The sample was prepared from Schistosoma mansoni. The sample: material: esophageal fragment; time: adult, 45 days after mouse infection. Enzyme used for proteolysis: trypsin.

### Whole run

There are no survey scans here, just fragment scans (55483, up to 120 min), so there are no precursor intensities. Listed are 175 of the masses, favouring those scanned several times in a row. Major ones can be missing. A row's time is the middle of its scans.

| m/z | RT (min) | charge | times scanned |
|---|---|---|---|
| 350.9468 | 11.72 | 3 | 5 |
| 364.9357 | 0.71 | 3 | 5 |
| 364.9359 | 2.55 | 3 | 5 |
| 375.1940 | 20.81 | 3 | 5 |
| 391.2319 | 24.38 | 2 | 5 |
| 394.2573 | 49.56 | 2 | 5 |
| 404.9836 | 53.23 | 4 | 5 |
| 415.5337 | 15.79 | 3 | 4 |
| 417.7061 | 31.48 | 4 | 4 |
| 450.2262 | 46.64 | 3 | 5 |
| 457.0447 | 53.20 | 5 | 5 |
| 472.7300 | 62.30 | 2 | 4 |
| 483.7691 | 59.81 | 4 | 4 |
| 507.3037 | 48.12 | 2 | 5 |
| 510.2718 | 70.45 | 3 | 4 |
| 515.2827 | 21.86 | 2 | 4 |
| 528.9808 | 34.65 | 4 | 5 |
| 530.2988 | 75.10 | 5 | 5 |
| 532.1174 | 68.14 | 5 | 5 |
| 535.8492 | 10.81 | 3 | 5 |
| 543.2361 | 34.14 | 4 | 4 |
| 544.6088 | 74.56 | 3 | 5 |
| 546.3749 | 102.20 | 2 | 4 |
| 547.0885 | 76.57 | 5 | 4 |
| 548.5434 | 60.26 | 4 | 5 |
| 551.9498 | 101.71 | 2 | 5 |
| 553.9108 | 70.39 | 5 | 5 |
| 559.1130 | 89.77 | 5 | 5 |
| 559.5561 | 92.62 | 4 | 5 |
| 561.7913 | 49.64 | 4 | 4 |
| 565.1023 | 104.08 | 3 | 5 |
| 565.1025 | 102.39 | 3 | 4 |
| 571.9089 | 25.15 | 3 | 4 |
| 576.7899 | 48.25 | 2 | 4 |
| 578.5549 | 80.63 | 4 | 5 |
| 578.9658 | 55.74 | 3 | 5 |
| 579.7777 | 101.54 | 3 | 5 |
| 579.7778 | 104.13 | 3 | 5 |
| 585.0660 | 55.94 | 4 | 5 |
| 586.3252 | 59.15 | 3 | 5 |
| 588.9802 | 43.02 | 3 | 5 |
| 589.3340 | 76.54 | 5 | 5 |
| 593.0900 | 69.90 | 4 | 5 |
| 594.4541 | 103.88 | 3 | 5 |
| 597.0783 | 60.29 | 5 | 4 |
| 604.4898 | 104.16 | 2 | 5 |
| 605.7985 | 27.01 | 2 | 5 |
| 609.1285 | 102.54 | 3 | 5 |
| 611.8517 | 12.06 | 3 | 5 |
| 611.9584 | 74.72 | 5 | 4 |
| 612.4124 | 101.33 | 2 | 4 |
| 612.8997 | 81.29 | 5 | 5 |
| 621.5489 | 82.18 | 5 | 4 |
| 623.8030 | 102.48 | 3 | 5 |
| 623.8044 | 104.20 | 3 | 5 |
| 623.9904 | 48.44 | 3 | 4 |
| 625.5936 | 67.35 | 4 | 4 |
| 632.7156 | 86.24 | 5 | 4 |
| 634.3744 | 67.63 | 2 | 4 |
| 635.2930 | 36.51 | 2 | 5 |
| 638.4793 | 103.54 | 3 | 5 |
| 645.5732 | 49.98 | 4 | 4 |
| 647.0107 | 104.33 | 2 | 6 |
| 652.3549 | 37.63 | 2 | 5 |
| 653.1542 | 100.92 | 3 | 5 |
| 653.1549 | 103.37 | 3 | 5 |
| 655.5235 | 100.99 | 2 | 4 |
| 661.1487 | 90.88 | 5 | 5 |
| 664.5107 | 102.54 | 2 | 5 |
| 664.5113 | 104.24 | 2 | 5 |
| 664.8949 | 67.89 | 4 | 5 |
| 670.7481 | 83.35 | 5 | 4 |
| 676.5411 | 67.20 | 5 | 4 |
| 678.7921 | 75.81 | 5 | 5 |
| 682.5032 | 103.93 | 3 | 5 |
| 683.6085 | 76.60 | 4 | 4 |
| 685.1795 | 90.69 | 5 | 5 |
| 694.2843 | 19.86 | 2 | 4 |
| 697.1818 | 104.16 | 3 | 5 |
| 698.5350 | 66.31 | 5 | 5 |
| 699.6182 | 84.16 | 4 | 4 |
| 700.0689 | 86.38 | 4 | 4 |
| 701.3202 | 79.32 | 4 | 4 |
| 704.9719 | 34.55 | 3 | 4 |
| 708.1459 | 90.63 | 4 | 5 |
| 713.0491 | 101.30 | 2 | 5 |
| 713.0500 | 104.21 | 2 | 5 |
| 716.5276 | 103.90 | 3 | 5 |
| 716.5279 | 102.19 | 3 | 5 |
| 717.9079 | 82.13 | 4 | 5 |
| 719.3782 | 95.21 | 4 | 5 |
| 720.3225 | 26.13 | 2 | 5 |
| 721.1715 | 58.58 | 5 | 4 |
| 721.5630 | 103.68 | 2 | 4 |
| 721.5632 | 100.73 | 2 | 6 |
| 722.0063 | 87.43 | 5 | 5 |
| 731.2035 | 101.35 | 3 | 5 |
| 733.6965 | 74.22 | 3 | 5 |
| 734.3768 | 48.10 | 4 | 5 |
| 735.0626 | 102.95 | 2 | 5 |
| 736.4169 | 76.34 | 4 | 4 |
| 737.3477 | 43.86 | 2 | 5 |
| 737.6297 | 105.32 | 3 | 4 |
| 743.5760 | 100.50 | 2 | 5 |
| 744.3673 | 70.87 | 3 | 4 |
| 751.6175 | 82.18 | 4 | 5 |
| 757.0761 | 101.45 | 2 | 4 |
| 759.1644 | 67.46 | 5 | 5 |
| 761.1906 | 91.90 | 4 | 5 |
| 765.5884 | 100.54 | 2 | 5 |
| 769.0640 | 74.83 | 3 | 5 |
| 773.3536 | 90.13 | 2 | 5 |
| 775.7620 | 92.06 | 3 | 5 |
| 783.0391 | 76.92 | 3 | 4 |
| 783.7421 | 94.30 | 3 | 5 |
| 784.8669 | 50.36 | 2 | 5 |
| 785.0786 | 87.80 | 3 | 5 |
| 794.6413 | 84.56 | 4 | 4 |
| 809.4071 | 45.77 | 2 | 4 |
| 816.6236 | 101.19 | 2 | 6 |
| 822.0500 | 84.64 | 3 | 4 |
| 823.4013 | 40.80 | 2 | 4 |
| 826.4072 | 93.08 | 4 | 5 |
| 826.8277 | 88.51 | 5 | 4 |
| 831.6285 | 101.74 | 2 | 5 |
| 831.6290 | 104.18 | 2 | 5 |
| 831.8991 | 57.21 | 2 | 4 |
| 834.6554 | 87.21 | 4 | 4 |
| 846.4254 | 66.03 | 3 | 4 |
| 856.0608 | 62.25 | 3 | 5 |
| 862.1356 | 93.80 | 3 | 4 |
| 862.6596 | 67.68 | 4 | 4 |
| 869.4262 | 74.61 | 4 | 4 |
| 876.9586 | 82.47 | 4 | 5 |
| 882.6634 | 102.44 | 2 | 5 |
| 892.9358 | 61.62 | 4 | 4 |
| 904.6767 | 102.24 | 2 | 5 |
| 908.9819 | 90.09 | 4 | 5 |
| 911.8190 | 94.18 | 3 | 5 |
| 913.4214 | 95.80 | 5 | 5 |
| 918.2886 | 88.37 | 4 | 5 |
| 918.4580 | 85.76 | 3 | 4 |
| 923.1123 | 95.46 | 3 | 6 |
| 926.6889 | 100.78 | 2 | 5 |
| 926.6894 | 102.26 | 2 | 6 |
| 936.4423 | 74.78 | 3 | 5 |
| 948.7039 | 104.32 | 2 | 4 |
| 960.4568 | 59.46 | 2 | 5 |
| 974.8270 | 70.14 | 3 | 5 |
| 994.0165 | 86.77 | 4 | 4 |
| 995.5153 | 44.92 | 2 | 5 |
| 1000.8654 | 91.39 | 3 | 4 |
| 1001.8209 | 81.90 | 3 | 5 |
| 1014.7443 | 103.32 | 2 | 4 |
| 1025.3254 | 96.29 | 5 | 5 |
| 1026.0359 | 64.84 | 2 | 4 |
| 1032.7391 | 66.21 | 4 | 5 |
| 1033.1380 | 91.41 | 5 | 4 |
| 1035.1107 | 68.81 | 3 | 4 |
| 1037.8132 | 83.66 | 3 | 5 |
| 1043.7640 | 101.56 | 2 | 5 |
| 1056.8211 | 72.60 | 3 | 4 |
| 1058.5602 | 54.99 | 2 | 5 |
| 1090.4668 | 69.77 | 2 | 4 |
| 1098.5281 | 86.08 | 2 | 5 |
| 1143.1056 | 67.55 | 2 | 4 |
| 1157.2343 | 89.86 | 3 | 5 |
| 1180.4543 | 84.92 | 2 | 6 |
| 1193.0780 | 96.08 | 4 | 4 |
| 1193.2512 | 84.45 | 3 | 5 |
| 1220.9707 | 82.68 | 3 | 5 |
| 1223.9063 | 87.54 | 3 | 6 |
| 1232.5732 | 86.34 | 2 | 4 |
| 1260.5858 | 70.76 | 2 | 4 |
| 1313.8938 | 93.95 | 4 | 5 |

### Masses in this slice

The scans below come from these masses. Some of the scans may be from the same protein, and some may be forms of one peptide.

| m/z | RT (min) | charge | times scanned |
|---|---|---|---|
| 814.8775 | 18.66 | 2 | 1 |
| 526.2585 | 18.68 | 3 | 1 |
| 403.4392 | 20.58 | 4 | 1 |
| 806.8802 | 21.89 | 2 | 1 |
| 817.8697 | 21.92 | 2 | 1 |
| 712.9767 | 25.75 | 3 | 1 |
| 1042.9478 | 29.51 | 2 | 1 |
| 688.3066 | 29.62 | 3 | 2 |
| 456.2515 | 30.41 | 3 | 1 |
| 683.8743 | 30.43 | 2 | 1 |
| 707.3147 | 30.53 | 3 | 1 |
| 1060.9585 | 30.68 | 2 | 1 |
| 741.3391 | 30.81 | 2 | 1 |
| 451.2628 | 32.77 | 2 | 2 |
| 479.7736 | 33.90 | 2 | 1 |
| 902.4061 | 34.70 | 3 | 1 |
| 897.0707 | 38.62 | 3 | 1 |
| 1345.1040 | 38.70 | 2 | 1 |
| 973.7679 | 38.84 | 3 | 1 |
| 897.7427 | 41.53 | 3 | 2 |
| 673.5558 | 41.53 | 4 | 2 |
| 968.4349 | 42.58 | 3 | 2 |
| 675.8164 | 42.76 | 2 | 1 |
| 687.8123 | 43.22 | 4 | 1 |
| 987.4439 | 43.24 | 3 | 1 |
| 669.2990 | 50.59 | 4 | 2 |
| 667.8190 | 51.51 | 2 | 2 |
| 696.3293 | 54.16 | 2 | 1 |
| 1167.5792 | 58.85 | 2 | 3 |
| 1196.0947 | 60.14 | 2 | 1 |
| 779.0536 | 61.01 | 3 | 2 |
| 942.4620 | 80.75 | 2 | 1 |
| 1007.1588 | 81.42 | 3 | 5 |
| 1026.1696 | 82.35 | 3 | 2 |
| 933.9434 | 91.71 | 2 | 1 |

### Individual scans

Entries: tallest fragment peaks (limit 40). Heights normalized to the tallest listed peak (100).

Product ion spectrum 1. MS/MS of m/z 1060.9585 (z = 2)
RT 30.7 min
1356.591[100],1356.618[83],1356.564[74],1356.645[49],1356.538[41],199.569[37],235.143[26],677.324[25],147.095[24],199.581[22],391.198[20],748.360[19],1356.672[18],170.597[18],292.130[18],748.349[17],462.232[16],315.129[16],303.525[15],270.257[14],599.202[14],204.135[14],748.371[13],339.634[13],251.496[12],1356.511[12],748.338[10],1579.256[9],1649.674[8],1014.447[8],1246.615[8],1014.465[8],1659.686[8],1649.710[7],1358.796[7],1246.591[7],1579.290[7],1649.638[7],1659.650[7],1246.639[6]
Interpreted peaks: 204.135 [y2]; 391.198 [b3]; 462.232 [b4]; 1659.686 [b17]; 235.143 [a2]
Likeliest peptide: VYQAGGMPGGMHEASDAGGGSGK (0.60)
From: a variant or close relative of Heat shock 70 kDa protein homolog (P08418), if the peptide is right

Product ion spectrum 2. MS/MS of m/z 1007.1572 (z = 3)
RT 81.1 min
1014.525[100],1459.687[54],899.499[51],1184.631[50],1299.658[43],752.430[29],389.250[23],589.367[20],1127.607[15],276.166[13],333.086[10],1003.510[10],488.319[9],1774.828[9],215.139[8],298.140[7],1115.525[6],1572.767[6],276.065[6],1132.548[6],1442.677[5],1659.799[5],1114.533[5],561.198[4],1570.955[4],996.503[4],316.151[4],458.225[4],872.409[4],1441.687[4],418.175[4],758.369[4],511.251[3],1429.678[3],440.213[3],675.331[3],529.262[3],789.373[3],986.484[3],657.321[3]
Interpreted peaks: 276.166 [y2]; 389.250 [y3]; 488.319 [y4]; 589.367 [y5]; 752.430 [y6]; 899.499 [y7]; 1014.525 [y8]; 1127.607 [y9]; 1184.631 [y10]; 1299.658 [y11]; 1459.687 [y12]; 1572.767 [y13]; 1659.799 [y14]; 1774.828 [y15]; 215.139 [b2]; 675.331 [b7]; 1003.510 [b10]; 1132.548 [b11]; 1441.687 [y12-H2O]; 458.225 [b5-H2O]; 529.262 [b6-H2O]; 657.321 [b7-H2O]; 758.369 [b8-H2O]; 872.409 [b9-H2O]; 986.484 [b10-NH3]; 1114.533 [b11-H2O]; 1115.525 [b11-NH3]; 1429.678 [b14-H2O]; 276.065 [int. C(cam)D]; 298.140 [int. IDS-H2O]; 316.151 [int. IDS]; 333.086 [int. C(cam)DG]; 511.251 [int. FYTV]
Likeliest peptide: TLSSSAQTNLEIDSLC(cam)DGIDFYTVITR (0.99)
From: a variant or close relative of Heat shock 70 kDa protein homolog (P08418)

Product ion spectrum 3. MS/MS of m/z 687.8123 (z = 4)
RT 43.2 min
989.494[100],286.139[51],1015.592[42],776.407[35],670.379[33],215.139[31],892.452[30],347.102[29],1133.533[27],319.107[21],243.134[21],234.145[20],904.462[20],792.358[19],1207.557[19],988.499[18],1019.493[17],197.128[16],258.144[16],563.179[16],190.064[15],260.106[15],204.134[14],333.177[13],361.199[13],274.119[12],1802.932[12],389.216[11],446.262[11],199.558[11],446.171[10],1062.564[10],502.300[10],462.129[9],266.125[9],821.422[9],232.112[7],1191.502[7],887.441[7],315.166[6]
Interpreted peaks: 234.145 [y2]; 792.358 [y6]; 1207.557 [y10]; 347.102 [b2]; 462.129 [b3]; 563.179 [b4]; 190.064 [a1]; 319.107 [a2]
Likeliest peptide: (cam)-C(cam)EDTISWLDVHQSAEKHEYESK (0.40)
From: Heat shock 70 kDa protein homolog (P08418), if the peptide is right

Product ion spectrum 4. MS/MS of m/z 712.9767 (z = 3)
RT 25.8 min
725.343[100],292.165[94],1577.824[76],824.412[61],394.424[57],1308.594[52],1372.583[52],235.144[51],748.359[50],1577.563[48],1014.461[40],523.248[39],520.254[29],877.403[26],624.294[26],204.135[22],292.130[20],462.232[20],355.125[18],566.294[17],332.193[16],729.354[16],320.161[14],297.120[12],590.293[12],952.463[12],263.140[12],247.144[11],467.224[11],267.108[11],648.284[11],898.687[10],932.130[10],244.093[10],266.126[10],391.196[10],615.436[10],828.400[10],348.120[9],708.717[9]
Interpreted peaks: 204.135 [y2]; 648.284 [y8]; 263.140 [b2]; 391.196 [b3]; 462.232 [b4]; 235.144 [a2]
Likeliest peptide: VYQAGGMPGGM(ox)HEASDAGGGSGK (0.30); else VYQAGGM(ox)PGGMHEASDAGGGSGK (0.25)
The peaks do not settle the modification site.
From: a variant or close relative of Heat shock 70 kDa protein homolog (P08418), if the peptide is right
Probable second peptide in the scan: ISHEVYQSNEQVTTSSSSR (3+), giving 467.224 [b4]; 523.248 [y5]; 566.294 [b5]; 624.294 [y6]; 725.343 [y7]; 729.354 [b6]; 824.412 [y8]; 952.463 [y9]

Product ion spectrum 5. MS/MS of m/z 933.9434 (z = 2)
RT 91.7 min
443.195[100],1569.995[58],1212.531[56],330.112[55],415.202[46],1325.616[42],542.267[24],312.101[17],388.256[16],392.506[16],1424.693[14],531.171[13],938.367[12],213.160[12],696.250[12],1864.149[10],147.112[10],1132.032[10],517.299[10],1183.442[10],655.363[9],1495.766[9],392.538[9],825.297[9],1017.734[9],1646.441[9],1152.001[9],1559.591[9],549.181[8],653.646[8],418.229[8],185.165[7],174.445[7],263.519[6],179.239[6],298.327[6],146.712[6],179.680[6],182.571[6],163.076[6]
Interpreted peaks: no assignments
Likeliest peptide: no confident match

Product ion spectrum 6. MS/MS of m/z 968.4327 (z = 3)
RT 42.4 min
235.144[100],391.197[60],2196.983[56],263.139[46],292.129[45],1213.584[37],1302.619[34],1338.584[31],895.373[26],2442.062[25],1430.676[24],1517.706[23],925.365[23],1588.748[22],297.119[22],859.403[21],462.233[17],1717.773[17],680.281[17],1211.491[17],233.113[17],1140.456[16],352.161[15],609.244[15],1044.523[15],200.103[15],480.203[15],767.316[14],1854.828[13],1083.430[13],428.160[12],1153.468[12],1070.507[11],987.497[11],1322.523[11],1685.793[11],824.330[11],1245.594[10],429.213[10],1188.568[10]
Interpreted peaks: 233.113 [y2]; 859.403 [y8]; 987.497 [y9]; 1044.523 [y10]; 1188.568 [y12]; 1245.594 [y13]; 1302.619 [y14]; 1430.676 [y16]; 1517.706 [y17]; 1588.748 [y18]; 1717.773 [y19]; 1854.828 [y20]; 2196.983 [y24]; 2442.062 [y27]; 263.139 [b2]; 391.197 [b3]; 462.233 [b4]; 235.144 [a2]; 200.103 [int. QA]; 292.129 [int. YQ]; 480.203 [int. PGGMH]; 609.244 [int. PGGMHE]
Likeliest peptide: VYQAGGMPGGMHEASGAGGGSGKGPTIEEVD (0.99)
From: Heat shock 70 kDa protein homolog (P08418)

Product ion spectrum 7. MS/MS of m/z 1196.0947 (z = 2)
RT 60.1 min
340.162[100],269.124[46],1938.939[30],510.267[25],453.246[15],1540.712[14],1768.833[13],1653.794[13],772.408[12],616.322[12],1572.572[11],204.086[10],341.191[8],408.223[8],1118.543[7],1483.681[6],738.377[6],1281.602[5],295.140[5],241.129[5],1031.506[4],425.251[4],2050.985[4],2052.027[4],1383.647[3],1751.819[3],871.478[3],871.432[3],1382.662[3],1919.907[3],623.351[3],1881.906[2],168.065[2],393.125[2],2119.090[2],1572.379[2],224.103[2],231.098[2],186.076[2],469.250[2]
Interpreted peaks: 341.191 [y3]; 469.250 [y4]; 616.322 [y5]; 772.408 [y7]; 871.478 [y8]; 1031.506 [y9]; 1118.543 [y10]; 1281.602 [y11]; 1382.662 [y12]; 1483.681 [y13]; 1540.712 [y14]; 1653.794 [y15]; 1768.833 [y16]; 1881.906 [y17]; 1938.939 [y18]; 2052.027 [y19]; 269.124 [b2]; 340.162 [b3]; 453.246 [b4]; 510.267 [b5]; 623.351 [b6]; 738.377 [b7]; 2050.985 [b19]; 1751.819 [y16-NH3]; 241.129 [a2]; 425.251 [a4]
Likeliest peptide: (cam)-PNAIGIDLGTTYSC(cam)VGVFQHGK (0.70)
From: Heat shock 70 kDa protein homolog (P08418), if the peptide is right

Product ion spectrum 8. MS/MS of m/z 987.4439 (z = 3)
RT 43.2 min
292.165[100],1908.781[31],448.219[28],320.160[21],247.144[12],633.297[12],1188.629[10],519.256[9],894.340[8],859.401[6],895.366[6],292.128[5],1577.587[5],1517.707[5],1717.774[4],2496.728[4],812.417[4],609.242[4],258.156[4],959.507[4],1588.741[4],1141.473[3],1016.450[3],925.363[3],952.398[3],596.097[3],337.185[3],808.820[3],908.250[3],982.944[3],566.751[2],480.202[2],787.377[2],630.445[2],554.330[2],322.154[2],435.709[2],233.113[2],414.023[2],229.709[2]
Interpreted peaks: 233.113 [y2]; 859.401 [y8]; 1517.707 [y17]; 1588.741 [y18]; 1717.774 [y19]; 320.160 [b2]; 448.219 [b3]; 519.256 [b4]; 633.297 [b6]; 292.165 [a2]; 292.128 [int. YQ]; 480.202 [int. PGGMH]; 609.242 [int. PGGMHE]
Likeliest peptide: (cam)-VYQAGGMPGGMHEASGAGGGSGKGPTIEEVD (0.40)
From: Heat shock 70 kDa protein homolog (P08418), if the peptide is right

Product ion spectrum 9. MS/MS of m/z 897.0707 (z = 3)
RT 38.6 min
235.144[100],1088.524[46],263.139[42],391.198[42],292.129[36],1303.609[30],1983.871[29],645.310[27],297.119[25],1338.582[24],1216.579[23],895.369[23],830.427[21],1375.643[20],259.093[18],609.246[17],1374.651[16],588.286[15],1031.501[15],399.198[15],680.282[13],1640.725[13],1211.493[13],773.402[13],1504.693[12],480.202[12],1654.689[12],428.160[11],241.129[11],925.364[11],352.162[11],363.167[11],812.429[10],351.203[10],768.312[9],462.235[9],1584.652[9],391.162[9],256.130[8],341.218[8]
Against scan 6, this peptide measures about 214.09 Da lighter. Shared peaks include scan 6's b2, b3 and b4. Moved by the same mass: that scan's y8 to 645.310 (y6 here), y9 to 773.402 (y7 here), y10 to 830.427 (y8 here), y13 to 1031.501 (y11 here), y14 to 1088.524 (y12 here).
Interpreted peaks: 588.286 [y5]; 645.310 [y6]; 773.402 [y7]; 830.427 [y8]; 1031.501 [y11]; 1088.524 [y12]; 1216.579 [y14]; 1303.609 [y15]; 1374.651 [y16]; 263.139 [b2]; 391.198 [b3]; 462.235 [b4]; 259.093 [y2-H2O]; 1584.652 [b17-NH3]; 235.144 [a2]; 256.130 [int. GPT]; 292.129 [int. YQ]; 363.167 [int. YQA]; 480.202 [int. PGGMH]; 609.246 [int. PGGMHE]; 1375.643 [y16 13C]
Likeliest peptide: VYQAGGMPGGMHEASGAGGGSGKGPTIEE (0.90)
From: Heat shock 70 kDa protein homolog (P08418)

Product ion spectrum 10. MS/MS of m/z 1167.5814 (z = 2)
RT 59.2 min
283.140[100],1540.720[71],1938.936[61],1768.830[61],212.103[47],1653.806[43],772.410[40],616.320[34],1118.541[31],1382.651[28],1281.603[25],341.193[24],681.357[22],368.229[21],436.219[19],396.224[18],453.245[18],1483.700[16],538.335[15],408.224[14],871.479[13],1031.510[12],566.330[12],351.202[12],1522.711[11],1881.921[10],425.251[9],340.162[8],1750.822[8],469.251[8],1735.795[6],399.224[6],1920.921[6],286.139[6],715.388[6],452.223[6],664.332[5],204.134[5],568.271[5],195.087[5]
Interpreted peaks: 204.134 [y2]; 341.193 [y3]; 469.251 [y4]; 616.320 [y5]; 715.388 [y6]; 772.410 [y7]; 871.479 [y8]; 1031.510 [y9]; 1118.541 [y10]; 1281.603 [y11]; 1382.651 [y12]; 1483.700 [y13]; 1540.720 [y14]; 1653.806 [y15]; 1768.830 [y16]; 1881.921 [y17]; 1938.936 [y18]; 212.103 [b2]; 283.140 [b3]; 396.224 [b4]; 453.245 [b5]; 566.330 [b6]; 681.357 [b7]; 452.223 [y4-NH3]; 1522.711 [y14-H2O]; 1750.822 [y16-H2O]; 1920.921 [y18-H2O]; 436.219 [b5-NH3]; 664.332 [b7-NH3]; 368.229 [a4]; 425.251 [a5]; 538.335 [a6]; 195.087 [int. HG]; 286.139 [int. GID]; 399.224 [int. IGID]
Likeliest peptide: PNAIGIDLGTTYSC(cam)VGVFQHGK (0.98)
From: Heat shock 70 kDa protein homolog (P08418)

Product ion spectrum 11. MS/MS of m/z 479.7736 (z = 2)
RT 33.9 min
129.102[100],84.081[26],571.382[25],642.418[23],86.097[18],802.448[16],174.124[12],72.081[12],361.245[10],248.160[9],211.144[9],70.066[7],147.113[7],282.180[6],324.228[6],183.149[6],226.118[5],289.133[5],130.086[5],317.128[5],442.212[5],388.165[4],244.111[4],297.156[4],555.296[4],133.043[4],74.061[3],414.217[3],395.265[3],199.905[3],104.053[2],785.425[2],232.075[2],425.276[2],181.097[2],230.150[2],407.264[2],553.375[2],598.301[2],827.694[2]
Interpreted peaks: 147.113 [y1]; 248.160 [y2]; 361.245 [y3]; 571.382 [y5]; 642.418 [y6]; 802.448 [y7]; 317.128 [b2]; 388.165 [b3]; 598.301 [b5]; 130.086 [y1-NH3]; 230.150 [y2-H2O]; 553.375 [y5-H2O]; 785.425 [y7-NH3]; 129.102 [a1]; 289.133 [a2]; 183.149 [int. PI-CO]; 211.144 [int. PI]; 232.075 [int. C(cam)A]; 282.180 [int. API]; 324.228 [int. PII]; 395.265 [int. APII]; 425.276 [int. PIIT]; 442.212 [int. C(cam)API]; 70.066 [Imm-P]; 72.081 [Imm-V]; 74.061 [Imm-T]; 84.081 [Imm-K-NH3]; 86.097 [Imm-L/I]; 133.043 [Imm-C(cam)]
Likeliest peptide: (cam)-VC(cam)APIITK (0.90)
From: Heat shock 70 kDa protein homolog (P08418)

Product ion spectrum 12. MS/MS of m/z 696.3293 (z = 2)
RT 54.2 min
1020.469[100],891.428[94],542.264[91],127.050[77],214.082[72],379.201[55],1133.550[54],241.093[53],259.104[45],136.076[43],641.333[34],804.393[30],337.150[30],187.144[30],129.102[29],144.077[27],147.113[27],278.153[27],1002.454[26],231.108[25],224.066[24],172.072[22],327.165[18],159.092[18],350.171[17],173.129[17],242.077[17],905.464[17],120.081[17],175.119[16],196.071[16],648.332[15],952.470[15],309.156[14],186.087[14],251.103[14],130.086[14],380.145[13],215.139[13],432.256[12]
Interpreted peaks: 147.113 [y1]; 278.153 [y2]; 379.201 [y3]; 542.264 [y4]; 641.333 [y5]; 804.393 [y6]; 891.428 [y7]; 1020.469 [y8]; 1133.550 [y9]; 172.072 [b1]; 259.104 [b2]; 129.102 [y1-H2O]; 130.086 [y1-NH3]; 1002.454 [y8-H2O]; 241.093 [b2-H2O]; 242.077 [b2-NH3]; 144.077 [a1]; 231.108 [a2]; 251.103 [int. SY]; 350.171 [int. SYV]; 380.145 [int. ESY]; 136.076 [Imm-Y]
Likeliest peptide: (cam)-NSLESYVYTMK (0.85)
From: Heat shock 70 kDa protein homolog (P08418)

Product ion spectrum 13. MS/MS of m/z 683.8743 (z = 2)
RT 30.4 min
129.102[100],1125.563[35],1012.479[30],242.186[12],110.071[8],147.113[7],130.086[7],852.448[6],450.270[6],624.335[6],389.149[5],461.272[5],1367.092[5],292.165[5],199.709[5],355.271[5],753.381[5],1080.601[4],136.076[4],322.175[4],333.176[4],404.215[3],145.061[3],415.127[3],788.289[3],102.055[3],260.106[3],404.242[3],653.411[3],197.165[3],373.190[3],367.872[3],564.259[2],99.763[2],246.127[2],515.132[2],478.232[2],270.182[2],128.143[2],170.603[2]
Interpreted peaks: 147.113 [y1]; 333.176 [y3]; 461.272 [y4]; 624.335 [y5]; 753.381 [y6]; 852.448 [y7]; 1012.479 [y8]; 1125.563 [y9]; 242.186 [b2]; 355.271 [b3]; 129.102 [y1-H2O]; 130.086 [y1-NH3]; 373.190 [int. IC(cam)V]; 389.149 [int. C(cam)VE]; 478.232 [int. EYKG]; 102.055 [Imm-E]; 136.076 [Imm-Y]
Likeliest peptide: LKIC(cam)VEYKGEK (0.99)
From: Heat shock 70 kDa protein homolog (P08418)

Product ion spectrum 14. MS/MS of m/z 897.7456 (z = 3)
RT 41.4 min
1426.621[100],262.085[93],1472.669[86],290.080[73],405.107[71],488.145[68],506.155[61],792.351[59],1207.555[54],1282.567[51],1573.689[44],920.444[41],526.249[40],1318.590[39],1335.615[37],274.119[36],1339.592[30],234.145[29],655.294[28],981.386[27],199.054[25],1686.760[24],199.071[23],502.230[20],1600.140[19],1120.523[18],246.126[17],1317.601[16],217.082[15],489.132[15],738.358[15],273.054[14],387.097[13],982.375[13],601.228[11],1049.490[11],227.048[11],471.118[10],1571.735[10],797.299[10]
Interpreted peaks: 234.145 [y2]; 526.249 [y4]; 655.294 [y5]; 792.351 [y6]; 920.444 [y7]; 1049.490 [y8]; 1120.523 [y9]; 1207.555 [y10]; 1335.615 [y11]; 1472.669 [y12]; 1571.735 [y13]; 1686.760 [y14]; 290.080 [b2]; 405.107 [b3]; 506.155 [b4]; 1317.601 [y11-H2O]; 1318.590 [y11-NH3]; 387.097 [b3-H2O]; 488.145 [b4-H2O]; 601.228 [b5-H2O]; 262.085 [a2]; 199.071 [int. DT-H2O]; 217.082 [int. DT]; 274.119 [int. SW]; 502.230 [int. SWLD]
Likeliest peptide: C(cam)EDTISWLDVHQSAEKHEYESK (0.90)
From: Heat shock 70 kDa protein homolog (P08418)

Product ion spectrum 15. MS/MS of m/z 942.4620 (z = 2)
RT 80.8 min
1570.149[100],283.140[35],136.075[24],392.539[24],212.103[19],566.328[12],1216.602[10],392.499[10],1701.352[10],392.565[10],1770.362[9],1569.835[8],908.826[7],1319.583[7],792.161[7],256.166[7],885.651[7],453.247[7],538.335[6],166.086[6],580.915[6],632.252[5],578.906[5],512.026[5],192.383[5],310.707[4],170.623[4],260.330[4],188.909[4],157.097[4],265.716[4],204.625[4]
Relative to scan 10, this peptide measures about 450.24 Da lighter. Recurring here: that scan's b2, b3, b5 and b6. Shifted by that mass: scan 10's y5 to 166.086 (y1 here).
Interpreted peaks: 166.086 [y1]; 212.103 [b2]; 283.140 [b3]; 453.247 [b5]; 566.328 [b6]; 538.335 [a6]; 256.166 [int. VGV]; 136.075 [Imm-Y]
Likeliest peptide: PNAIGIDLGTTYSC(cam)VGVF (0.90)
From: Heat shock 70 kDa protein homolog (P08418)

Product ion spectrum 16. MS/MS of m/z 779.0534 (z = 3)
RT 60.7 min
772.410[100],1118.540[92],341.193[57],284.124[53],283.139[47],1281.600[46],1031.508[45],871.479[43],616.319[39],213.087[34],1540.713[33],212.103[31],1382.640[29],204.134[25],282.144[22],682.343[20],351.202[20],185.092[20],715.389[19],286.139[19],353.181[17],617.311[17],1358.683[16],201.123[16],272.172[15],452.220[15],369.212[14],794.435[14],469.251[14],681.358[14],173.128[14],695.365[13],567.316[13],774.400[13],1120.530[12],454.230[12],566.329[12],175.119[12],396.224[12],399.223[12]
Interpreted peaks: 204.134 [y2]; 341.193 [y3]; 469.251 [y4]; 616.319 [y5]; 715.389 [y6]; 772.410 [y7]; 871.479 [y8]; 1031.508 [y9]; 1118.540 [y10]; 1281.600 [y11]; 1382.640 [y12]; 1540.713 [y14]; 212.103 [b2]; 283.139 [b3]; 396.224 [b4]; 566.329 [b6]; 681.358 [b7]; 794.435 [b8]; 286.139 [int. GID]; 399.223 [int. IGID]
Likeliest peptide: PNAIGIDLGTTYSC(cam)VGVFQHGK isolated at M+1 (0.75); else PN(deam)AIGIDLGTTYSC(cam)VGVFQHGK (0.10)
Deamidation and a 13C precursor both add about 1 Da.
From: Heat shock 70 kDa protein homolog (P08418), if the peptide is right

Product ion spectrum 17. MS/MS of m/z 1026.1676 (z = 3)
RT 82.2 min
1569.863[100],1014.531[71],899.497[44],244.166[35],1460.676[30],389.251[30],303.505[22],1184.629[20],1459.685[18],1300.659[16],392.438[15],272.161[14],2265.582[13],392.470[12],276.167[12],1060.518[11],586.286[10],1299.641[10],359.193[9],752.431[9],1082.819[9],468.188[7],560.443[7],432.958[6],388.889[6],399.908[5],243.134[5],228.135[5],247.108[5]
Interpreted peaks: 276.167 [y2]; 389.251 [y3]; 752.431 [y6]; 899.497 [y7]; 1014.531 [y8]; 1184.629 [y10]; 1299.641 [y11]; 1459.685 [y12]; 272.161 [b2]; 359.193 [b3]; 1060.518 [b10]; 586.286 [b6-H2O]; 244.166 [a2]; 228.135 [int. NL]; 243.134 [int. LE]; 1460.676 [y12 13C]
Likeliest peptide: (cam)-TLSSSAQTNLEIDSLC(cam)DGIDFYTVITR (0.35)
From: a variant or close relative of Heat shock 70 kDa protein homolog (P08418), if the peptide is right

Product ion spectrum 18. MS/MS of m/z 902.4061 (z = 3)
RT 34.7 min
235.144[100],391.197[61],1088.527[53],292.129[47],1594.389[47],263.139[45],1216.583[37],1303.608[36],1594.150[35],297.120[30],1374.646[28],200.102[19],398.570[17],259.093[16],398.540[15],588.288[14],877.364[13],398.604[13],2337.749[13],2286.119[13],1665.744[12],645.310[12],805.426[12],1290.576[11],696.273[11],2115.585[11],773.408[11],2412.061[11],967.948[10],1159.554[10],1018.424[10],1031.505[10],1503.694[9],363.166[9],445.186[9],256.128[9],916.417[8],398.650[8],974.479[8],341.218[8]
Compared with scan 9, this peptide measures about 16.01 Da heavier. Shared peaks include scan 9's y5, y6, y7, y11, y12, y14, y15 and y16.
Interpreted peaks: 588.288 [y5]; 645.310 [y6]; 773.408 [y7]; 974.479 [y10]; 1031.505 [y11]; 1088.527 [y12]; 1159.554 [y13]; 1216.583 [y14]; 1303.608 [y15]; 1374.646 [y16]; 1503.694 [y17]; 263.139 [b2]; 391.197 [b3]; 259.093 [y2-H2O]; 2412.061 [b27-NH3]; 235.144 [a2]; 200.102 [int. QA]; 256.128 [int. GPT]; 292.129 [int. YQ]; 363.166 [int. YQA]
Likeliest peptide: VYQAGGMP(ox)GGMHEASGAGGGSGKGPTIEE (0.65); else VYQAGGM(ox)PGGMHEASGAGGGSGKGPTIEE (0.15); else VYQAGGMPGGM(ox)HEASGAGGGSGKGPTIEE (0.10)
The peaks do not settle the modification site.
From: Heat shock 70 kDa protein homolog (P08418)

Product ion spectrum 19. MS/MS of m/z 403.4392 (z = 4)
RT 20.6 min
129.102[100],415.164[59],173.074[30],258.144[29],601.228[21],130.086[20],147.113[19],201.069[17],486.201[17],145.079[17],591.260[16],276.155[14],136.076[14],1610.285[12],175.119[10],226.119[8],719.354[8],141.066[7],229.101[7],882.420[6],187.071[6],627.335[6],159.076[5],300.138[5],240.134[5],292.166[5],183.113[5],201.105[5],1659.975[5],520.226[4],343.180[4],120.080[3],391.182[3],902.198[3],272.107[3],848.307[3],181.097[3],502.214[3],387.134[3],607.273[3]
Interpreted peaks: 147.113 [y1]; 276.155 [y2]; 391.182 [y3]; 520.226 [y4]; 591.260 [y5]; 719.354 [y6]; 882.420 [y7]; 415.164 [b4]; 486.201 [b5]; 601.228 [b6]; 129.102 [y1-H2O]; 130.086 [y1-NH3]; 258.144 [y2-H2O]; 502.214 [y4-H2O]; 183.113 [b2-CH4SO]; 229.101 [b2-H2O]; 300.138 [b3-H2O]; 159.076 [int. AD-CO]; 187.071 [int. AD]; 292.166 [int. KY]; 136.076 [Imm-Y]
Likeliest peptide: M(ox)VAD(-h2o)ADKYKAEDEK (0.40); else M(ox)VADAD(-h2o)KYKAEDEK (0.10)
The peaks do not settle the modification site.
From: Heat shock 70 kDa protein homolog (P08418), if the peptide is right

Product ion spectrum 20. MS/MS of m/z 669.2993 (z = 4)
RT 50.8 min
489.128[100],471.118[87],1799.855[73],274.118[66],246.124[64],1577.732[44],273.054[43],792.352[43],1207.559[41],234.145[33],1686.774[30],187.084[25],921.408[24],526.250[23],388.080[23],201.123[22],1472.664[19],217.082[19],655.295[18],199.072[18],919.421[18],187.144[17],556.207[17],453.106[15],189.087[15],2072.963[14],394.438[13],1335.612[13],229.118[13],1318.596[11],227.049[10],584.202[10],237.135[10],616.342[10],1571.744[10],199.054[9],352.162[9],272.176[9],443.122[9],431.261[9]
Against scan 14, the neutral mass is about 17.05 Da lighter. Recurring here: that scan's y4, y5, y6, y10, y11, y12, y13 and y14.
Interpreted peaks: 234.145 [y2]; 526.250 [y4]; 655.295 [y5]; 792.352 [y6]; 1207.559 [y10]; 1335.612 [y11]; 1472.664 [y12]; 1571.744 [y13]; 1686.774 [y14]; 1799.855 [y15]; 2072.963 [y17]; 273.054 [b2]; 388.080 [b3]; 489.128 [b4]; 1318.596 [y11-NH3]; 471.118 [b4-H2O]; 584.202 [b5-H2O]; 189.087 [int. DT-CO]; 199.072 [int. DT-H2O]; 201.123 [int. IS]; 217.082 [int. DT]; 229.118 [int. LD]; 237.135 [int. VH]; 246.124 [int. SW-CO]; 274.118 [int. SW]; 352.162 [int. DVH]
Likeliest peptide: C(pyrocam)EDTISWLDVHQSAEKHEYESK (0.75)
From: Heat shock 70 kDa protein homolog (P08418), if the peptide is right

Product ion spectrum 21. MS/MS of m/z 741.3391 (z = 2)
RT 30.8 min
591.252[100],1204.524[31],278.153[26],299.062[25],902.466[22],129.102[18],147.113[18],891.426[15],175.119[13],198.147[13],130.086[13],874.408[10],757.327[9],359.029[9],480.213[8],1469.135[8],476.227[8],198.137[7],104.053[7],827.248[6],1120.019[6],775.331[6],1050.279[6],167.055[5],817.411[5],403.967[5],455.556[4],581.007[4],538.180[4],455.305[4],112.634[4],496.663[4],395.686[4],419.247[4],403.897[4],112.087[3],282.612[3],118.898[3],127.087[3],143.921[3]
Interpreted peaks: 147.113 [y1]; 278.153 [y2]; 480.213 [y4]; 891.426 [y8]; 476.227 [b3]; 591.252 [b4]; 775.331 [b6]; 874.408 [b7]; 1204.524 [b10]; 129.102 [y1-H2O]; 130.086 [y1-NH3]; 757.327 [b6-H2O]; 104.053 [Imm-M]; 112.087 [Imm-R-NH3]
Likeliest peptide: (cam)-RFDDPSVQSDMK (0.70)
From: Heat shock 70 kDa protein homolog (P08418), if the peptide is right

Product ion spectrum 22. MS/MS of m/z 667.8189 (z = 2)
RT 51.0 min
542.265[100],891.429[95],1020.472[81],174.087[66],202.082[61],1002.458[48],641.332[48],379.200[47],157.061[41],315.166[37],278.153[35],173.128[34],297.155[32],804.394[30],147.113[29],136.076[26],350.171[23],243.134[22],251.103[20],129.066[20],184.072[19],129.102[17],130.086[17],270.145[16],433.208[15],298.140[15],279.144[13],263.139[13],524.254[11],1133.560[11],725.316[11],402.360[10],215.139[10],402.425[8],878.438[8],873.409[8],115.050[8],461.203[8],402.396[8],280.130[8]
Relative to scan 12, the neutral mass is about 57.02 Da lighter. Recurring here: scan 12's y2, y3, y4, y5, y6, y7, y8 and y9. Shifted by that mass: that scan's b2 to 202.082.
Interpreted peaks: 147.113 [y1]; 278.153 [y2]; 379.200 [y3]; 542.265 [y4]; 641.332 [y5]; 804.394 [y6]; 891.429 [y7]; 1020.472 [y8]; 1133.560 [y9]; 202.082 [b2]; 315.166 [b3]; 129.102 [y1-H2O]; 130.086 [y1-NH3]; 524.254 [y4-H2O]; 1002.458 [y8-H2O]; 184.072 [b2-H2O]; 297.155 [b3-H2O]; 298.140 [b3-NH3]; 174.087 [a2]; 215.139 [int. LE-CO]; 243.134 [int. LE]; 251.103 [int. SY]; 263.139 [int. YV]; 350.171 [int. SYV]; 136.076 [Imm-Y]
Likeliest peptide: NSLESYVYTMK (0.99)
From: Heat shock 70 kDa protein homolog (P08418)

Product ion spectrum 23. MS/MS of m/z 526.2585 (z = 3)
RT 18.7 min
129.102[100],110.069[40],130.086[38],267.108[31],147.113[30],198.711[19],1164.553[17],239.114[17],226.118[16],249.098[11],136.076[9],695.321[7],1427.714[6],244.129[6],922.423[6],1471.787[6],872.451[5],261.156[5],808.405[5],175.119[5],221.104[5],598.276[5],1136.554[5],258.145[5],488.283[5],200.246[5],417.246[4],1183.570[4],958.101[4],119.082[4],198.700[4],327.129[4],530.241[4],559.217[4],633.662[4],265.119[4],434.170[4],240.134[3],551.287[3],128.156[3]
Interpreted peaks: 147.113 [y1]; 267.108 [b2]; 559.217 [b4]; 530.241 [b8^2]; 129.102 [y1-H2O]; 130.086 [y1-NH3]; 258.145 [y2-H2O]; 249.098 [b2-H2O]; 239.114 [a2]; 110.069 [Imm-H]; 136.076 [Imm-Y]
Likeliest peptide: HEYESKREELEK (0.90)
From: Heat shock 70 kDa protein homolog (P08418)

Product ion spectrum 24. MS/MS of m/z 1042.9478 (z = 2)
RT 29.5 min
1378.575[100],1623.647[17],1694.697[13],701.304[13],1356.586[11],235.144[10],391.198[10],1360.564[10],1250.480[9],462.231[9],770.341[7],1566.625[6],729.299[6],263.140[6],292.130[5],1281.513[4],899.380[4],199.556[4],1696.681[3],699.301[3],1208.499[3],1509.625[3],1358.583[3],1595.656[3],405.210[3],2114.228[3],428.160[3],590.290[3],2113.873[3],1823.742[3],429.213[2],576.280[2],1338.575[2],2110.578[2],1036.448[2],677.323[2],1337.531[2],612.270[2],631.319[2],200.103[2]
Relative to scan 9, the neutral mass is about 604.31 Da lighter. The peaks in common include that scan's b2, b3 and b4.
Interpreted peaks: 405.210 [y5]; 590.290 [y8]; 677.323 [y9]; 899.380 [y11]; 1036.448 [y12]; 1281.513 [y15]; 1378.575 [y16]; 1509.625 [y17]; 1566.625 [y18]; 1694.697 [y20]; 263.140 [b2]; 391.198 [b3]; 462.231 [b4]; 576.280 [b6]; 1337.531 [b13]; 1623.647 [b17]; 1360.564 [y16-H2O]; 235.144 [a2]; 200.103 [int. QA]; 292.130 [int. YQ]
Likeliest peptide: VYQAGGMPGGMHEASGAGGGSGK plus a sodium ion in place of a proton (+21.982 Da), site not determined (0.90)
From: Heat shock 70 kDa protein homolog (P08418)

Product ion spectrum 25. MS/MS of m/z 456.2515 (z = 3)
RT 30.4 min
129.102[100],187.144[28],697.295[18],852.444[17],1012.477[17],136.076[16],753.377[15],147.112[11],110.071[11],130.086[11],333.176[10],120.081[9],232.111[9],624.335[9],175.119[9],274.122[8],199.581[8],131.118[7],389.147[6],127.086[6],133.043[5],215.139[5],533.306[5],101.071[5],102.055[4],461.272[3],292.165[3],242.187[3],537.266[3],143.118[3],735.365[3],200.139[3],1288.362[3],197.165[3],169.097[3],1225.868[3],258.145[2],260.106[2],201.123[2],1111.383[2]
The same neutral mass as scan 13, at another charge and at about the same time. Shared peaks include that scan's b2, y1, y3, y4, y5, y6, y7 and y8.
Interpreted peaks: 147.112 [y1]; 333.176 [y3]; 461.272 [y4]; 624.335 [y5]; 753.377 [y6]; 852.444 [y7]; 1012.477 [y8]; 242.187 [b2]; 129.102 [y1-H2O]; 130.086 [y1-NH3]; 258.145 [y2-H2O]; 735.365 [y6-H2O]; 389.147 [int. C(cam)VE]; 102.055 [Imm-E]; 133.043 [Imm-C(cam)]; 136.076 [Imm-Y]
Likeliest peptide: LKIC(cam)VEYKGEK (0.99)
From: Heat shock 70 kDa protein homolog (P08418)

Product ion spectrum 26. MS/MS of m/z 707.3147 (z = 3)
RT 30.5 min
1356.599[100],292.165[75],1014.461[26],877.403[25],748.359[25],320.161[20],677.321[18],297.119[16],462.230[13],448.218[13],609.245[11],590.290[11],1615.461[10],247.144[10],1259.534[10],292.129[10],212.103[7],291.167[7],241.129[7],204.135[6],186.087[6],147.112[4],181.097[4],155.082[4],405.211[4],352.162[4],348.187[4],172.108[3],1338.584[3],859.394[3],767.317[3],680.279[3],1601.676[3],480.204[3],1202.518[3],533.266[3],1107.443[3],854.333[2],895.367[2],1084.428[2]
Against scan 24, the neutral mass is about 35.04 Da heavier. Recurring here: that scan's y5, y8 and y9. Moved by the same mass: that scan's y18 to 1601.676 (y19 here).
Interpreted peaks: 147.112 [y1]; 204.135 [y2]; 291.167 [y3]; 348.187 [y4]; 405.211 [y5]; 462.230 [y6]; 533.266 [y7]; 590.290 [y8]; 677.321 [y9]; 748.359 [y10]; 877.403 [y11]; 1014.461 [y12]; 1202.518 [y14]; 1259.534 [y15]; 1356.599 [y16]; 1601.676 [y19]; 320.161 [b2]; 448.218 [b3]; 859.394 [y11-H2O]; 1338.584 [y16-H2O]; 292.165 [a2]; 155.082 [int. PG]; 186.087 [int. AGG]; 212.103 [int. PGG]; 292.129 [int. YQ]; 480.204 [int. PGGMH]; 609.245 [int. PGGMHE]
Likeliest peptide: (cam)-VYQAGGMPGGMHEASGAGGGSGK (0.70)
From: Heat shock 70 kDa protein homolog (P08418), if the peptide is right

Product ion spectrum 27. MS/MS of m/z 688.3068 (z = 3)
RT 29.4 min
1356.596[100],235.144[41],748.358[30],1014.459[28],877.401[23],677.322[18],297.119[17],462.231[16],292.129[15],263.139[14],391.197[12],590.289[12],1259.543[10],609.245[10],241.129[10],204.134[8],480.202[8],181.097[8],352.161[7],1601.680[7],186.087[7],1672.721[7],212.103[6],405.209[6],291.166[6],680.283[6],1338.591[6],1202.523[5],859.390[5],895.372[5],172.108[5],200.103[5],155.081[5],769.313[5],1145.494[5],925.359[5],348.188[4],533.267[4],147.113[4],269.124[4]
Against scan 24, the neutral mass is about 21.98 Da lighter. Recurring here: scan 24's b2, b3, b4, y5, y8 and y9. Moved by the same mass: that scan's b17 to 1601.680, y11 to 877.401, y12 to 1014.459, y15 to 1259.543, y16 to 1356.596.
Interpreted peaks: 147.113 [y1]; 204.134 [y2]; 291.166 [y3]; 348.188 [y4]; 405.209 [y5]; 533.267 [y7]; 590.289 [y8]; 677.322 [y9]; 748.358 [y10]; 877.401 [y11]; 1014.459 [y12]; 1145.494 [y13]; 1202.523 [y14]; 1259.543 [y15]; 1356.596 [y16]; 1672.721 [y20]; 263.139 [b2]; 391.197 [b3]; 462.231 [b4]; 1601.680 [b17]; 859.390 [y11-H2O]; 1338.591 [y16-H2O]; 235.144 [a2]; 155.081 [int. PG]; 172.108 [int. QA-CO]; 186.087 [int. AGG]; 200.103 [int. QA]; 212.103 [int. PGG]; 292.129 [int. YQ]; 480.202 [int. PGGMH]; 609.245 [int. PGGMHE]
Likeliest peptide: VYQAGGMPGGMHEASGAGGGSGK (0.99)
From: Heat shock 70 kDa protein homolog (P08418)

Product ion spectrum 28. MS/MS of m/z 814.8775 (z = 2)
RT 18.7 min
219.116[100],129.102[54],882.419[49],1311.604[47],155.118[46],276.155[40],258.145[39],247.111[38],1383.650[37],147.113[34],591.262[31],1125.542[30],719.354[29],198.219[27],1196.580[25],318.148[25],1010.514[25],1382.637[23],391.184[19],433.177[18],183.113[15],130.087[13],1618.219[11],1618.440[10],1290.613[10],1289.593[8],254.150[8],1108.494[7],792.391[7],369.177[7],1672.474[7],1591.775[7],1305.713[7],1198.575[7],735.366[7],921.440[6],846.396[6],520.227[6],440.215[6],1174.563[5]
Interpreted peaks: 147.113 [y1]; 276.155 [y2]; 391.184 [y3]; 520.227 [y4]; 591.262 [y5]; 719.354 [y6]; 882.419 [y7]; 1010.514 [y8]; 1125.542 [y9]; 1196.580 [y10]; 1311.604 [y11]; 1382.637 [y12]; 247.111 [b2]; 318.148 [b3]; 433.177 [b4]; 129.102 [y1-H2O]; 130.087 [y1-NH3]; 258.145 [y2-H2O]; 183.113 [b2-CH4SO]; 254.150 [b3-CH4SO]; 369.177 [b4-CH4SO]; 440.215 [b5-CH4SO]; 846.396 [b8-CH4SO]; 1289.593 [b12-CH4SO]; 219.116 [a2]; 1383.650 [y12 13C]
Likeliest peptide: M(ox)VADADKYKAEDEK (0.99)
From: Heat shock 70 kDa protein homolog (P08418)

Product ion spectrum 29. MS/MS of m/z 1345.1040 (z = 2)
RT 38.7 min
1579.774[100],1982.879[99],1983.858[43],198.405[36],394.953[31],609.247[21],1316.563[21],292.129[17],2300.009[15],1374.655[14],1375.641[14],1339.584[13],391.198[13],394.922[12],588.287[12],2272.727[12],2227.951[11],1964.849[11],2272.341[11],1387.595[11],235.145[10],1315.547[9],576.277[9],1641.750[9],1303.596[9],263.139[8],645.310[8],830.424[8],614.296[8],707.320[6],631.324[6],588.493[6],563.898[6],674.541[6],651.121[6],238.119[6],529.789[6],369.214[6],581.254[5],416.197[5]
The same neutral mass as scan 9, in a different charge state and at about the same time. The peaks in common include that scan's b2, b3, y5, y6, y8, y15 and y16.
Interpreted peaks: 588.287 [y5]; 645.310 [y6]; 830.424 [y8]; 1303.596 [y15]; 1374.655 [y16]; 1982.879 [y22]; 2227.951 [y25]; 263.139 [b2]; 391.198 [b3]; 576.277 [b6]; 707.320 [b7]; 1315.547 [b13]; 2300.009 [b26]; 1964.849 [y22-H2O]; 235.145 [a2]; 369.214 [int. GPTI]; 609.247 [int. PGGMHE]
Likeliest peptide: VYQAGGMPGGMHEASGAGGGSGKGPTIEE (0.90)
From: Heat shock 70 kDa protein homolog (P08418)

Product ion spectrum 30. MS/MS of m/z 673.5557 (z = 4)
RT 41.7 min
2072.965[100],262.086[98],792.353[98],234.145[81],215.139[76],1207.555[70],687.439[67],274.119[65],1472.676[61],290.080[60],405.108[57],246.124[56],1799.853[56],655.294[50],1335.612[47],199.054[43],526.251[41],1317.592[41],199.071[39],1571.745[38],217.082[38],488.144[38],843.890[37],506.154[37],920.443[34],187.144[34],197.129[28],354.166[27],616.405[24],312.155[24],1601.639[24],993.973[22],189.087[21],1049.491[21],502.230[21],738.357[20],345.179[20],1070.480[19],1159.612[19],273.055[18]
The same neutral mass as scan 14, in a different charge state and at about the same time. Recurring here: that scan's y5, y6, y7, y8, y10, y11, y12 and y13.
Interpreted peaks: 234.145 [y2]; 526.251 [y4]; 655.294 [y5]; 792.353 [y6]; 920.443 [y7]; 1049.491 [y8]; 1207.555 [y10]; 1335.612 [y11]; 1472.676 [y12]; 1571.745 [y13]; 843.890 [y14^2]; 1799.853 [y15]; 2072.965 [y17]; 290.080 [b2]; 405.108 [b3]; 506.154 [b4]; 345.179 [y3-H2O]; 488.144 [b4-H2O]; 262.086 [a2]; 187.144 [int. TI-CO]; 189.087 [int. DT-CO]; 197.129 [int. TI-H2O]; 199.071 [int. DT-H2O]; 215.139 [int. TI]; 217.082 [int. DT]; 246.124 [int. SW-CO]; 274.119 [int. SW]; 502.230 [int. SWLD]
Likeliest peptide: C(cam)EDTISWLDVHQSAEKHEYESK (0.99)
From: Heat shock 70 kDa protein homolog (P08418)

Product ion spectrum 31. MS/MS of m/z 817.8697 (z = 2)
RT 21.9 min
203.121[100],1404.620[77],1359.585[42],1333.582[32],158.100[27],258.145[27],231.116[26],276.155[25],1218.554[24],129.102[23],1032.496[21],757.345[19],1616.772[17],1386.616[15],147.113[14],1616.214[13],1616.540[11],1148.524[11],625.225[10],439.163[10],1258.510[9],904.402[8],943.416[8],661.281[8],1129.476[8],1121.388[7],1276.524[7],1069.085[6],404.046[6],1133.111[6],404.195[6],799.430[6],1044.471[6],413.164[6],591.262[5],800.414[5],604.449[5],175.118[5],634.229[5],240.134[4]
Compared with scan 28, this peptide measures about 5.98 Da heavier. Shared peaks include scan 28's y1, y2 and y5.
Interpreted peaks: 147.113 [y1]; 276.155 [y2]; 591.262 [y5]; 1218.554 [y10]; 1333.582 [y11]; 1404.620 [y12]; 231.116 [b2]; 625.225 [b6]; 1044.471 [b9]; 1359.585 [b12]; 129.102 [y1-H2O]; 258.145 [y2-H2O]; 1386.616 [y12-H2O]; 203.121 [a2]
Likeliest peptide: MVADADKYKAEDEK with a sodium ion in place of a proton (+21.982 Da); the site is not settled (0.90)
From: Heat shock 70 kDa protein homolog (P08418)

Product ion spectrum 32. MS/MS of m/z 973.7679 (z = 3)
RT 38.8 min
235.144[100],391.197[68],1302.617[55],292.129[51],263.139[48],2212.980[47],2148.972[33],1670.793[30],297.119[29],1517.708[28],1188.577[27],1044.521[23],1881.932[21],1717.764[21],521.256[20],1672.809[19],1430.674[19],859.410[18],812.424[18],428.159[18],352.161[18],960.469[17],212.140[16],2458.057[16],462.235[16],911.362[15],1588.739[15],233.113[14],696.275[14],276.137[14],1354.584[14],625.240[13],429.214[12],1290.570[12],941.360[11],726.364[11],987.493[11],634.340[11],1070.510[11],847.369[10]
Against scan 6, the neutral mass is about 16.01 Da heavier. The peaks in common include that scan's y8, y9, y10, y12, y14, y16, y17 and y18. Shifted by that mass: that scan's y24 to 2212.980, y27 to 2458.057.
Interpreted peaks: 233.113 [y2]; 859.410 [y8]; 987.493 [y9]; 1044.521 [y10]; 1188.577 [y12]; 1302.617 [y14]; 1430.674 [y16]; 1517.708 [y17]; 1588.739 [y18]; 2212.980 [y24]; 2458.057 [y27]; 263.139 [b2]; 391.197 [b3]; 462.235 [b4]; 2148.972 [y24-CH4SO]; 235.144 [a2]; 292.129 [int. YQ]; 625.240 [int. PGGM(ox)HE]
Likeliest peptide: VYQAGGMPGGM(ox)HEASGAGGGSGKGPTIEEVD (0.85); else VYQAGGM(ox)PGGMHEASGAGGGSGKGPTIEEVD (0.05)
The peaks do not settle the modification site.
From: Heat shock 70 kDa protein homolog (P08418)

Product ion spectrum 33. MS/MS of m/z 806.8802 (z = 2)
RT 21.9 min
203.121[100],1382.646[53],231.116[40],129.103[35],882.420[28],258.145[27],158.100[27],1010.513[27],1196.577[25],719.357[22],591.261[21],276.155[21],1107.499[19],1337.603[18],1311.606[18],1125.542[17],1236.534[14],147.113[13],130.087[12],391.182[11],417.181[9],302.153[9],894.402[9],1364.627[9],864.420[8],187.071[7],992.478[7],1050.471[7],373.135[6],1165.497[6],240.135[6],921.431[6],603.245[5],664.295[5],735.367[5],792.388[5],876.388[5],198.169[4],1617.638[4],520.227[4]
Compared with scan 28, this peptide measures about 15.99 Da lighter. The peaks in common include that scan's y5, y6, y7, y8, y9, y10, y11 and y12. Shifted by that mass: scan 28's b2 to 231.116, b3 to 302.153, b4 to 417.181.
Interpreted peaks: 147.113 [y1]; 276.155 [y2]; 391.182 [y3]; 520.227 [y4]; 591.261 [y5]; 719.357 [y6]; 882.420 [y7]; 1010.513 [y8]; 1125.542 [y9]; 1196.577 [y10]; 1311.606 [y11]; 1382.646 [y12]; 231.116 [b2]; 302.153 [b3]; 417.181 [b4]; 603.245 [b6]; 894.402 [b8]; 1337.603 [b12]; 129.103 [y1-H2O]; 130.087 [y1-NH3]; 258.145 [y2-H2O]; 1364.627 [y12-H2O]; 876.388 [b8-H2O]; 203.121 [a2]; 187.071 [int. AD]; 373.135 [int. ADAD]
Likeliest peptide: MVADADKYKAEDEK (0.99)
From: Heat shock 70 kDa protein homolog (P08418)

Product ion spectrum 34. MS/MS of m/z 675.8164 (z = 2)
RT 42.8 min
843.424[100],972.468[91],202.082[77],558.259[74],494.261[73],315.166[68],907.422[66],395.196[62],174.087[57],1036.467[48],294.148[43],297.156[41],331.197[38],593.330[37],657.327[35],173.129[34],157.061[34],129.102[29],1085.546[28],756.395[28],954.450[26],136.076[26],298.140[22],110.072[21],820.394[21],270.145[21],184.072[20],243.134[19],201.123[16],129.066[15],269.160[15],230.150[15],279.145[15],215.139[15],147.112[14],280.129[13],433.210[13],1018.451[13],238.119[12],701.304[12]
Compared with scan 22, this peptide measures about 16.00 Da heavier. The peaks in common include scan 22's b2, b3 and y1. Moved by the same mass: scan 22's y2 to 294.148, y3 to 395.196, y4 to 558.259, y5 to 657.327, y6 to 820.394.
Interpreted peaks: 147.112 [y1]; 294.148 [y2]; 395.196 [y3]; 558.259 [y4]; 657.327 [y5]; 820.394 [y6]; 907.422 [y7]; 1036.467 [y8]; 202.082 [b2]; 315.166 [b3]; 129.102 [y1-H2O]; 230.150 [y2-CH4SO]; 331.197 [y3-CH4SO]; 494.261 [y4-CH4SO]; 593.330 [y5-CH4SO]; 756.395 [y6-CH4SO]; 843.424 [y7-CH4SO]; 972.468 [y8-CH4SO]; 1018.451 [y8-H2O]; 1085.546 [y9-CH4SO]; 184.072 [b2-H2O]; 297.156 [b3-H2O]; 298.140 [b3-NH3]; 174.087 [a2]; 173.129 [int. SL-CO]; 201.123 [int. SL]; 215.139 [int. LE-CO]; 243.134 [int. LE]; 136.076 [Imm-Y]
Likeliest peptide: NSLESYVYTM(ox)K (0.99)
From: Heat shock 70 kDa protein homolog (P08418)

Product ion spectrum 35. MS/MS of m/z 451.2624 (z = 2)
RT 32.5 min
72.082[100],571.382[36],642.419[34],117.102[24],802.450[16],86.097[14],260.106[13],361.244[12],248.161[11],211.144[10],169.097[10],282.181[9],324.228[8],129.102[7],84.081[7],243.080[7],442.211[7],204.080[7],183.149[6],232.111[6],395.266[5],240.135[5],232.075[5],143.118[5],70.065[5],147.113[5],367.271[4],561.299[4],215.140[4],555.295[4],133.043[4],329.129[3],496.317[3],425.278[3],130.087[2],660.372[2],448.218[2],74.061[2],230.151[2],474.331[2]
Compared with scan 11, this peptide measures about 57.02 Da lighter. Recurring here: that scan's y1, y2, y3, y5, y6 and y7. Moved by the same mass: that scan's b2 to 260.106.
Interpreted peaks: 147.113 [y1]; 248.161 [y2]; 361.244 [y3]; 474.331 [y4]; 571.382 [y5]; 642.419 [y6]; 802.450 [y7]; 260.106 [b2]; 129.102 [y1-H2O]; 130.087 [y1-NH3]; 230.151 [y2-H2O]; 232.111 [a2]; 169.097 [int. AP]; 183.149 [int. PI-CO]; 204.080 [int. C(cam)A-CO]; 211.144 [int. PI]; 215.140 [int. IT]; 232.075 [int. C(cam)A]; 282.181 [int. API]; 324.228 [int. PII]; 329.129 [int. C(cam)AP]; 395.266 [int. APII]; 425.278 [int. PIIT]; 442.211 [int. C(cam)API]; 70.065 [Imm-P]; 72.082 [Imm-V]; 74.061 [Imm-T]; 84.081 [Imm-K-NH3]; 86.097 [Imm-L/I]; 133.043 [Imm-C(cam)]
Likeliest peptide: VC(cam)APIITK (0.99)
From: Heat shock 70 kDa protein homolog (P08418)

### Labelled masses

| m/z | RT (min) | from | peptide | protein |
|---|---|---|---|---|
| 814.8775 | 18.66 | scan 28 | M(ox)VADADKYKAEDEK | Heat shock 70 kDa protein homolog (P08418) |
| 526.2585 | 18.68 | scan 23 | HEYESKREELEK | Heat shock 70 kDa protein homolog (P08418) |
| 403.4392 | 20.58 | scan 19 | M(ox)VAD(-h2o)ADKYKAEDEK (only a guess) | Heat shock 70 kDa protein homolog (P08418), if the peptide is right |
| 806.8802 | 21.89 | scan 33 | MVADADKYKAEDEK | Heat shock 70 kDa protein homolog (P08418) |
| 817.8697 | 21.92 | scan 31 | MVADADKYKAEDEK + a sodium ion in place of a proton (+21.982 Da) (site open) | Heat shock 70 kDa protein homolog (P08418) |
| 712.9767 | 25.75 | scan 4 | VYQAGGMPGGM(ox)HEASDAGGGSGK (only a guess) | a variant or close relative of Heat shock 70 kDa protein homolog (P08418), if the peptide is right |
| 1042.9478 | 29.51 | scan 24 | VYQAGGMPGGMHEASGAGGGSGK plus a sodium ion in place of a proton (+21.982 Da), site not determined | Heat shock 70 kDa protein homolog (P08418) |
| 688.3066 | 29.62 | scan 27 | VYQAGGMPGGMHEASGAGGGSGK | Heat shock 70 kDa protein homolog (P08418) |
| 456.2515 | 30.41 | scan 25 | LKIC(cam)VEYKGEK | Heat shock 70 kDa protein homolog (P08418) |
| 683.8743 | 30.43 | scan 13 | LKIC(cam)VEYKGEK | Heat shock 70 kDa protein homolog (P08418) |
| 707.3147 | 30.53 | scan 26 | (cam)-VYQAGGMPGGMHEASGAGGGSGK (uncertain) | Heat shock 70 kDa protein homolog (P08418), if the peptide is right |
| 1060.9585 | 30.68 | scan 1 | VYQAGGMPGGMHEASDAGGGSGK (uncertain) | a variant or close relative of Heat shock 70 kDa protein homolog (P08418), if the peptide is right |
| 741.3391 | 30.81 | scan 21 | (cam)-RFDDPSVQSDMK (uncertain) | Heat shock 70 kDa protein homolog (P08418), if the peptide is right |
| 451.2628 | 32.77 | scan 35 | VC(cam)APIITK | Heat shock 70 kDa protein homolog (P08418) |
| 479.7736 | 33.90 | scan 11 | (cam)-VC(cam)APIITK | Heat shock 70 kDa protein homolog (P08418) |
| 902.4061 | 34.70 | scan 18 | VYQAGGMP(ox)GGMHEASGAGGGSGKGPTIEE (site uncertain) | Heat shock 70 kDa protein homolog (P08418) |
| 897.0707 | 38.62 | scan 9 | VYQAGGMPGGMHEASGAGGGSGKGPTIEE | Heat shock 70 kDa protein homolog (P08418) |
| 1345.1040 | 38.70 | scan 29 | VYQAGGMPGGMHEASGAGGGSGKGPTIEE | Heat shock 70 kDa protein homolog (P08418) |
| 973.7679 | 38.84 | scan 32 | VYQAGGMPGGM(ox)HEASGAGGGSGKGPTIEEVD (site uncertain) | Heat shock 70 kDa protein homolog (P08418) |
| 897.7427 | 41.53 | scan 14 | C(cam)EDTISWLDVHQSAEKHEYESK | Heat shock 70 kDa protein homolog (P08418) |
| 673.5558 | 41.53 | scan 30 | C(cam)EDTISWLDVHQSAEKHEYESK | Heat shock 70 kDa protein homolog (P08418) |
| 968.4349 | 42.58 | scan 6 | VYQAGGMPGGMHEASGAGGGSGKGPTIEEVD | Heat shock 70 kDa protein homolog (P08418) |
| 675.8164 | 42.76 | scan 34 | NSLESYVYTM(ox)K | Heat shock 70 kDa protein homolog (P08418) |
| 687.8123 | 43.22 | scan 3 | (cam)-C(cam)EDTISWLDVHQSAEKHEYESK (only a guess) | Heat shock 70 kDa protein homolog (P08418), if the peptide is right |
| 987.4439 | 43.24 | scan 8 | (cam)-VYQAGGMPGGMHEASGAGGGSGKGPTIEEVD (only a guess) | Heat shock 70 kDa protein homolog (P08418), if the peptide is right |
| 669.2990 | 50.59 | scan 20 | C(pyrocam)EDTISWLDVHQSAEKHEYESK (uncertain) | Heat shock 70 kDa protein homolog (P08418), if the peptide is right |
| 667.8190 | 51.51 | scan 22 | NSLESYVYTMK | Heat shock 70 kDa protein homolog (P08418) |
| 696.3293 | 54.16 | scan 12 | (cam)-NSLESYVYTMK | Heat shock 70 kDa protein homolog (P08418) |
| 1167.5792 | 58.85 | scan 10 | PNAIGIDLGTTYSC(cam)VGVFQHGK | Heat shock 70 kDa protein homolog (P08418) |
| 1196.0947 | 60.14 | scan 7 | (cam)-PNAIGIDLGTTYSC(cam)VGVFQHGK (uncertain) | Heat shock 70 kDa protein homolog (P08418), if the peptide is right |
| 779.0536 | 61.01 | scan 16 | PNAIGIDLGTTYSC(cam)VGVFQHGK isolated at M+1 (uncertain) | Heat shock 70 kDa protein homolog (P08418), if the peptide is right |
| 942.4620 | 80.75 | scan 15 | PNAIGIDLGTTYSC(cam)VGVF | Heat shock 70 kDa protein homolog (P08418) |
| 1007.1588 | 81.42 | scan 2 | TLSSSAQTNLEIDSLC(cam)DGIDFYTVITR | a variant or close relative of Heat shock 70 kDa protein homolog (P08418) |
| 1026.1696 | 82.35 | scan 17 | (cam)-TLSSSAQTNLEIDSLC(cam)DGIDFYTVITR (only a guess) | a variant or close relative of Heat shock 70 kDa protein homolog (P08418), if the peptide is right |
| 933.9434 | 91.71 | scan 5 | unassigned | - |

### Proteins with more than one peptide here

- Scans 2, 6, 9, 10, 11, 12, 13, 14, 15, 18, 22, 23, 24, 25, 27, 28, 29, 30, 31, 32, 33, 34 and 35: 12 peptides of Heat shock 70 kDa protein homolog (P08418) or of its close relatives. Scans 1, 3, 4, 7, 8, 16, 17, 19, 20, 21 and 26 may belong here too.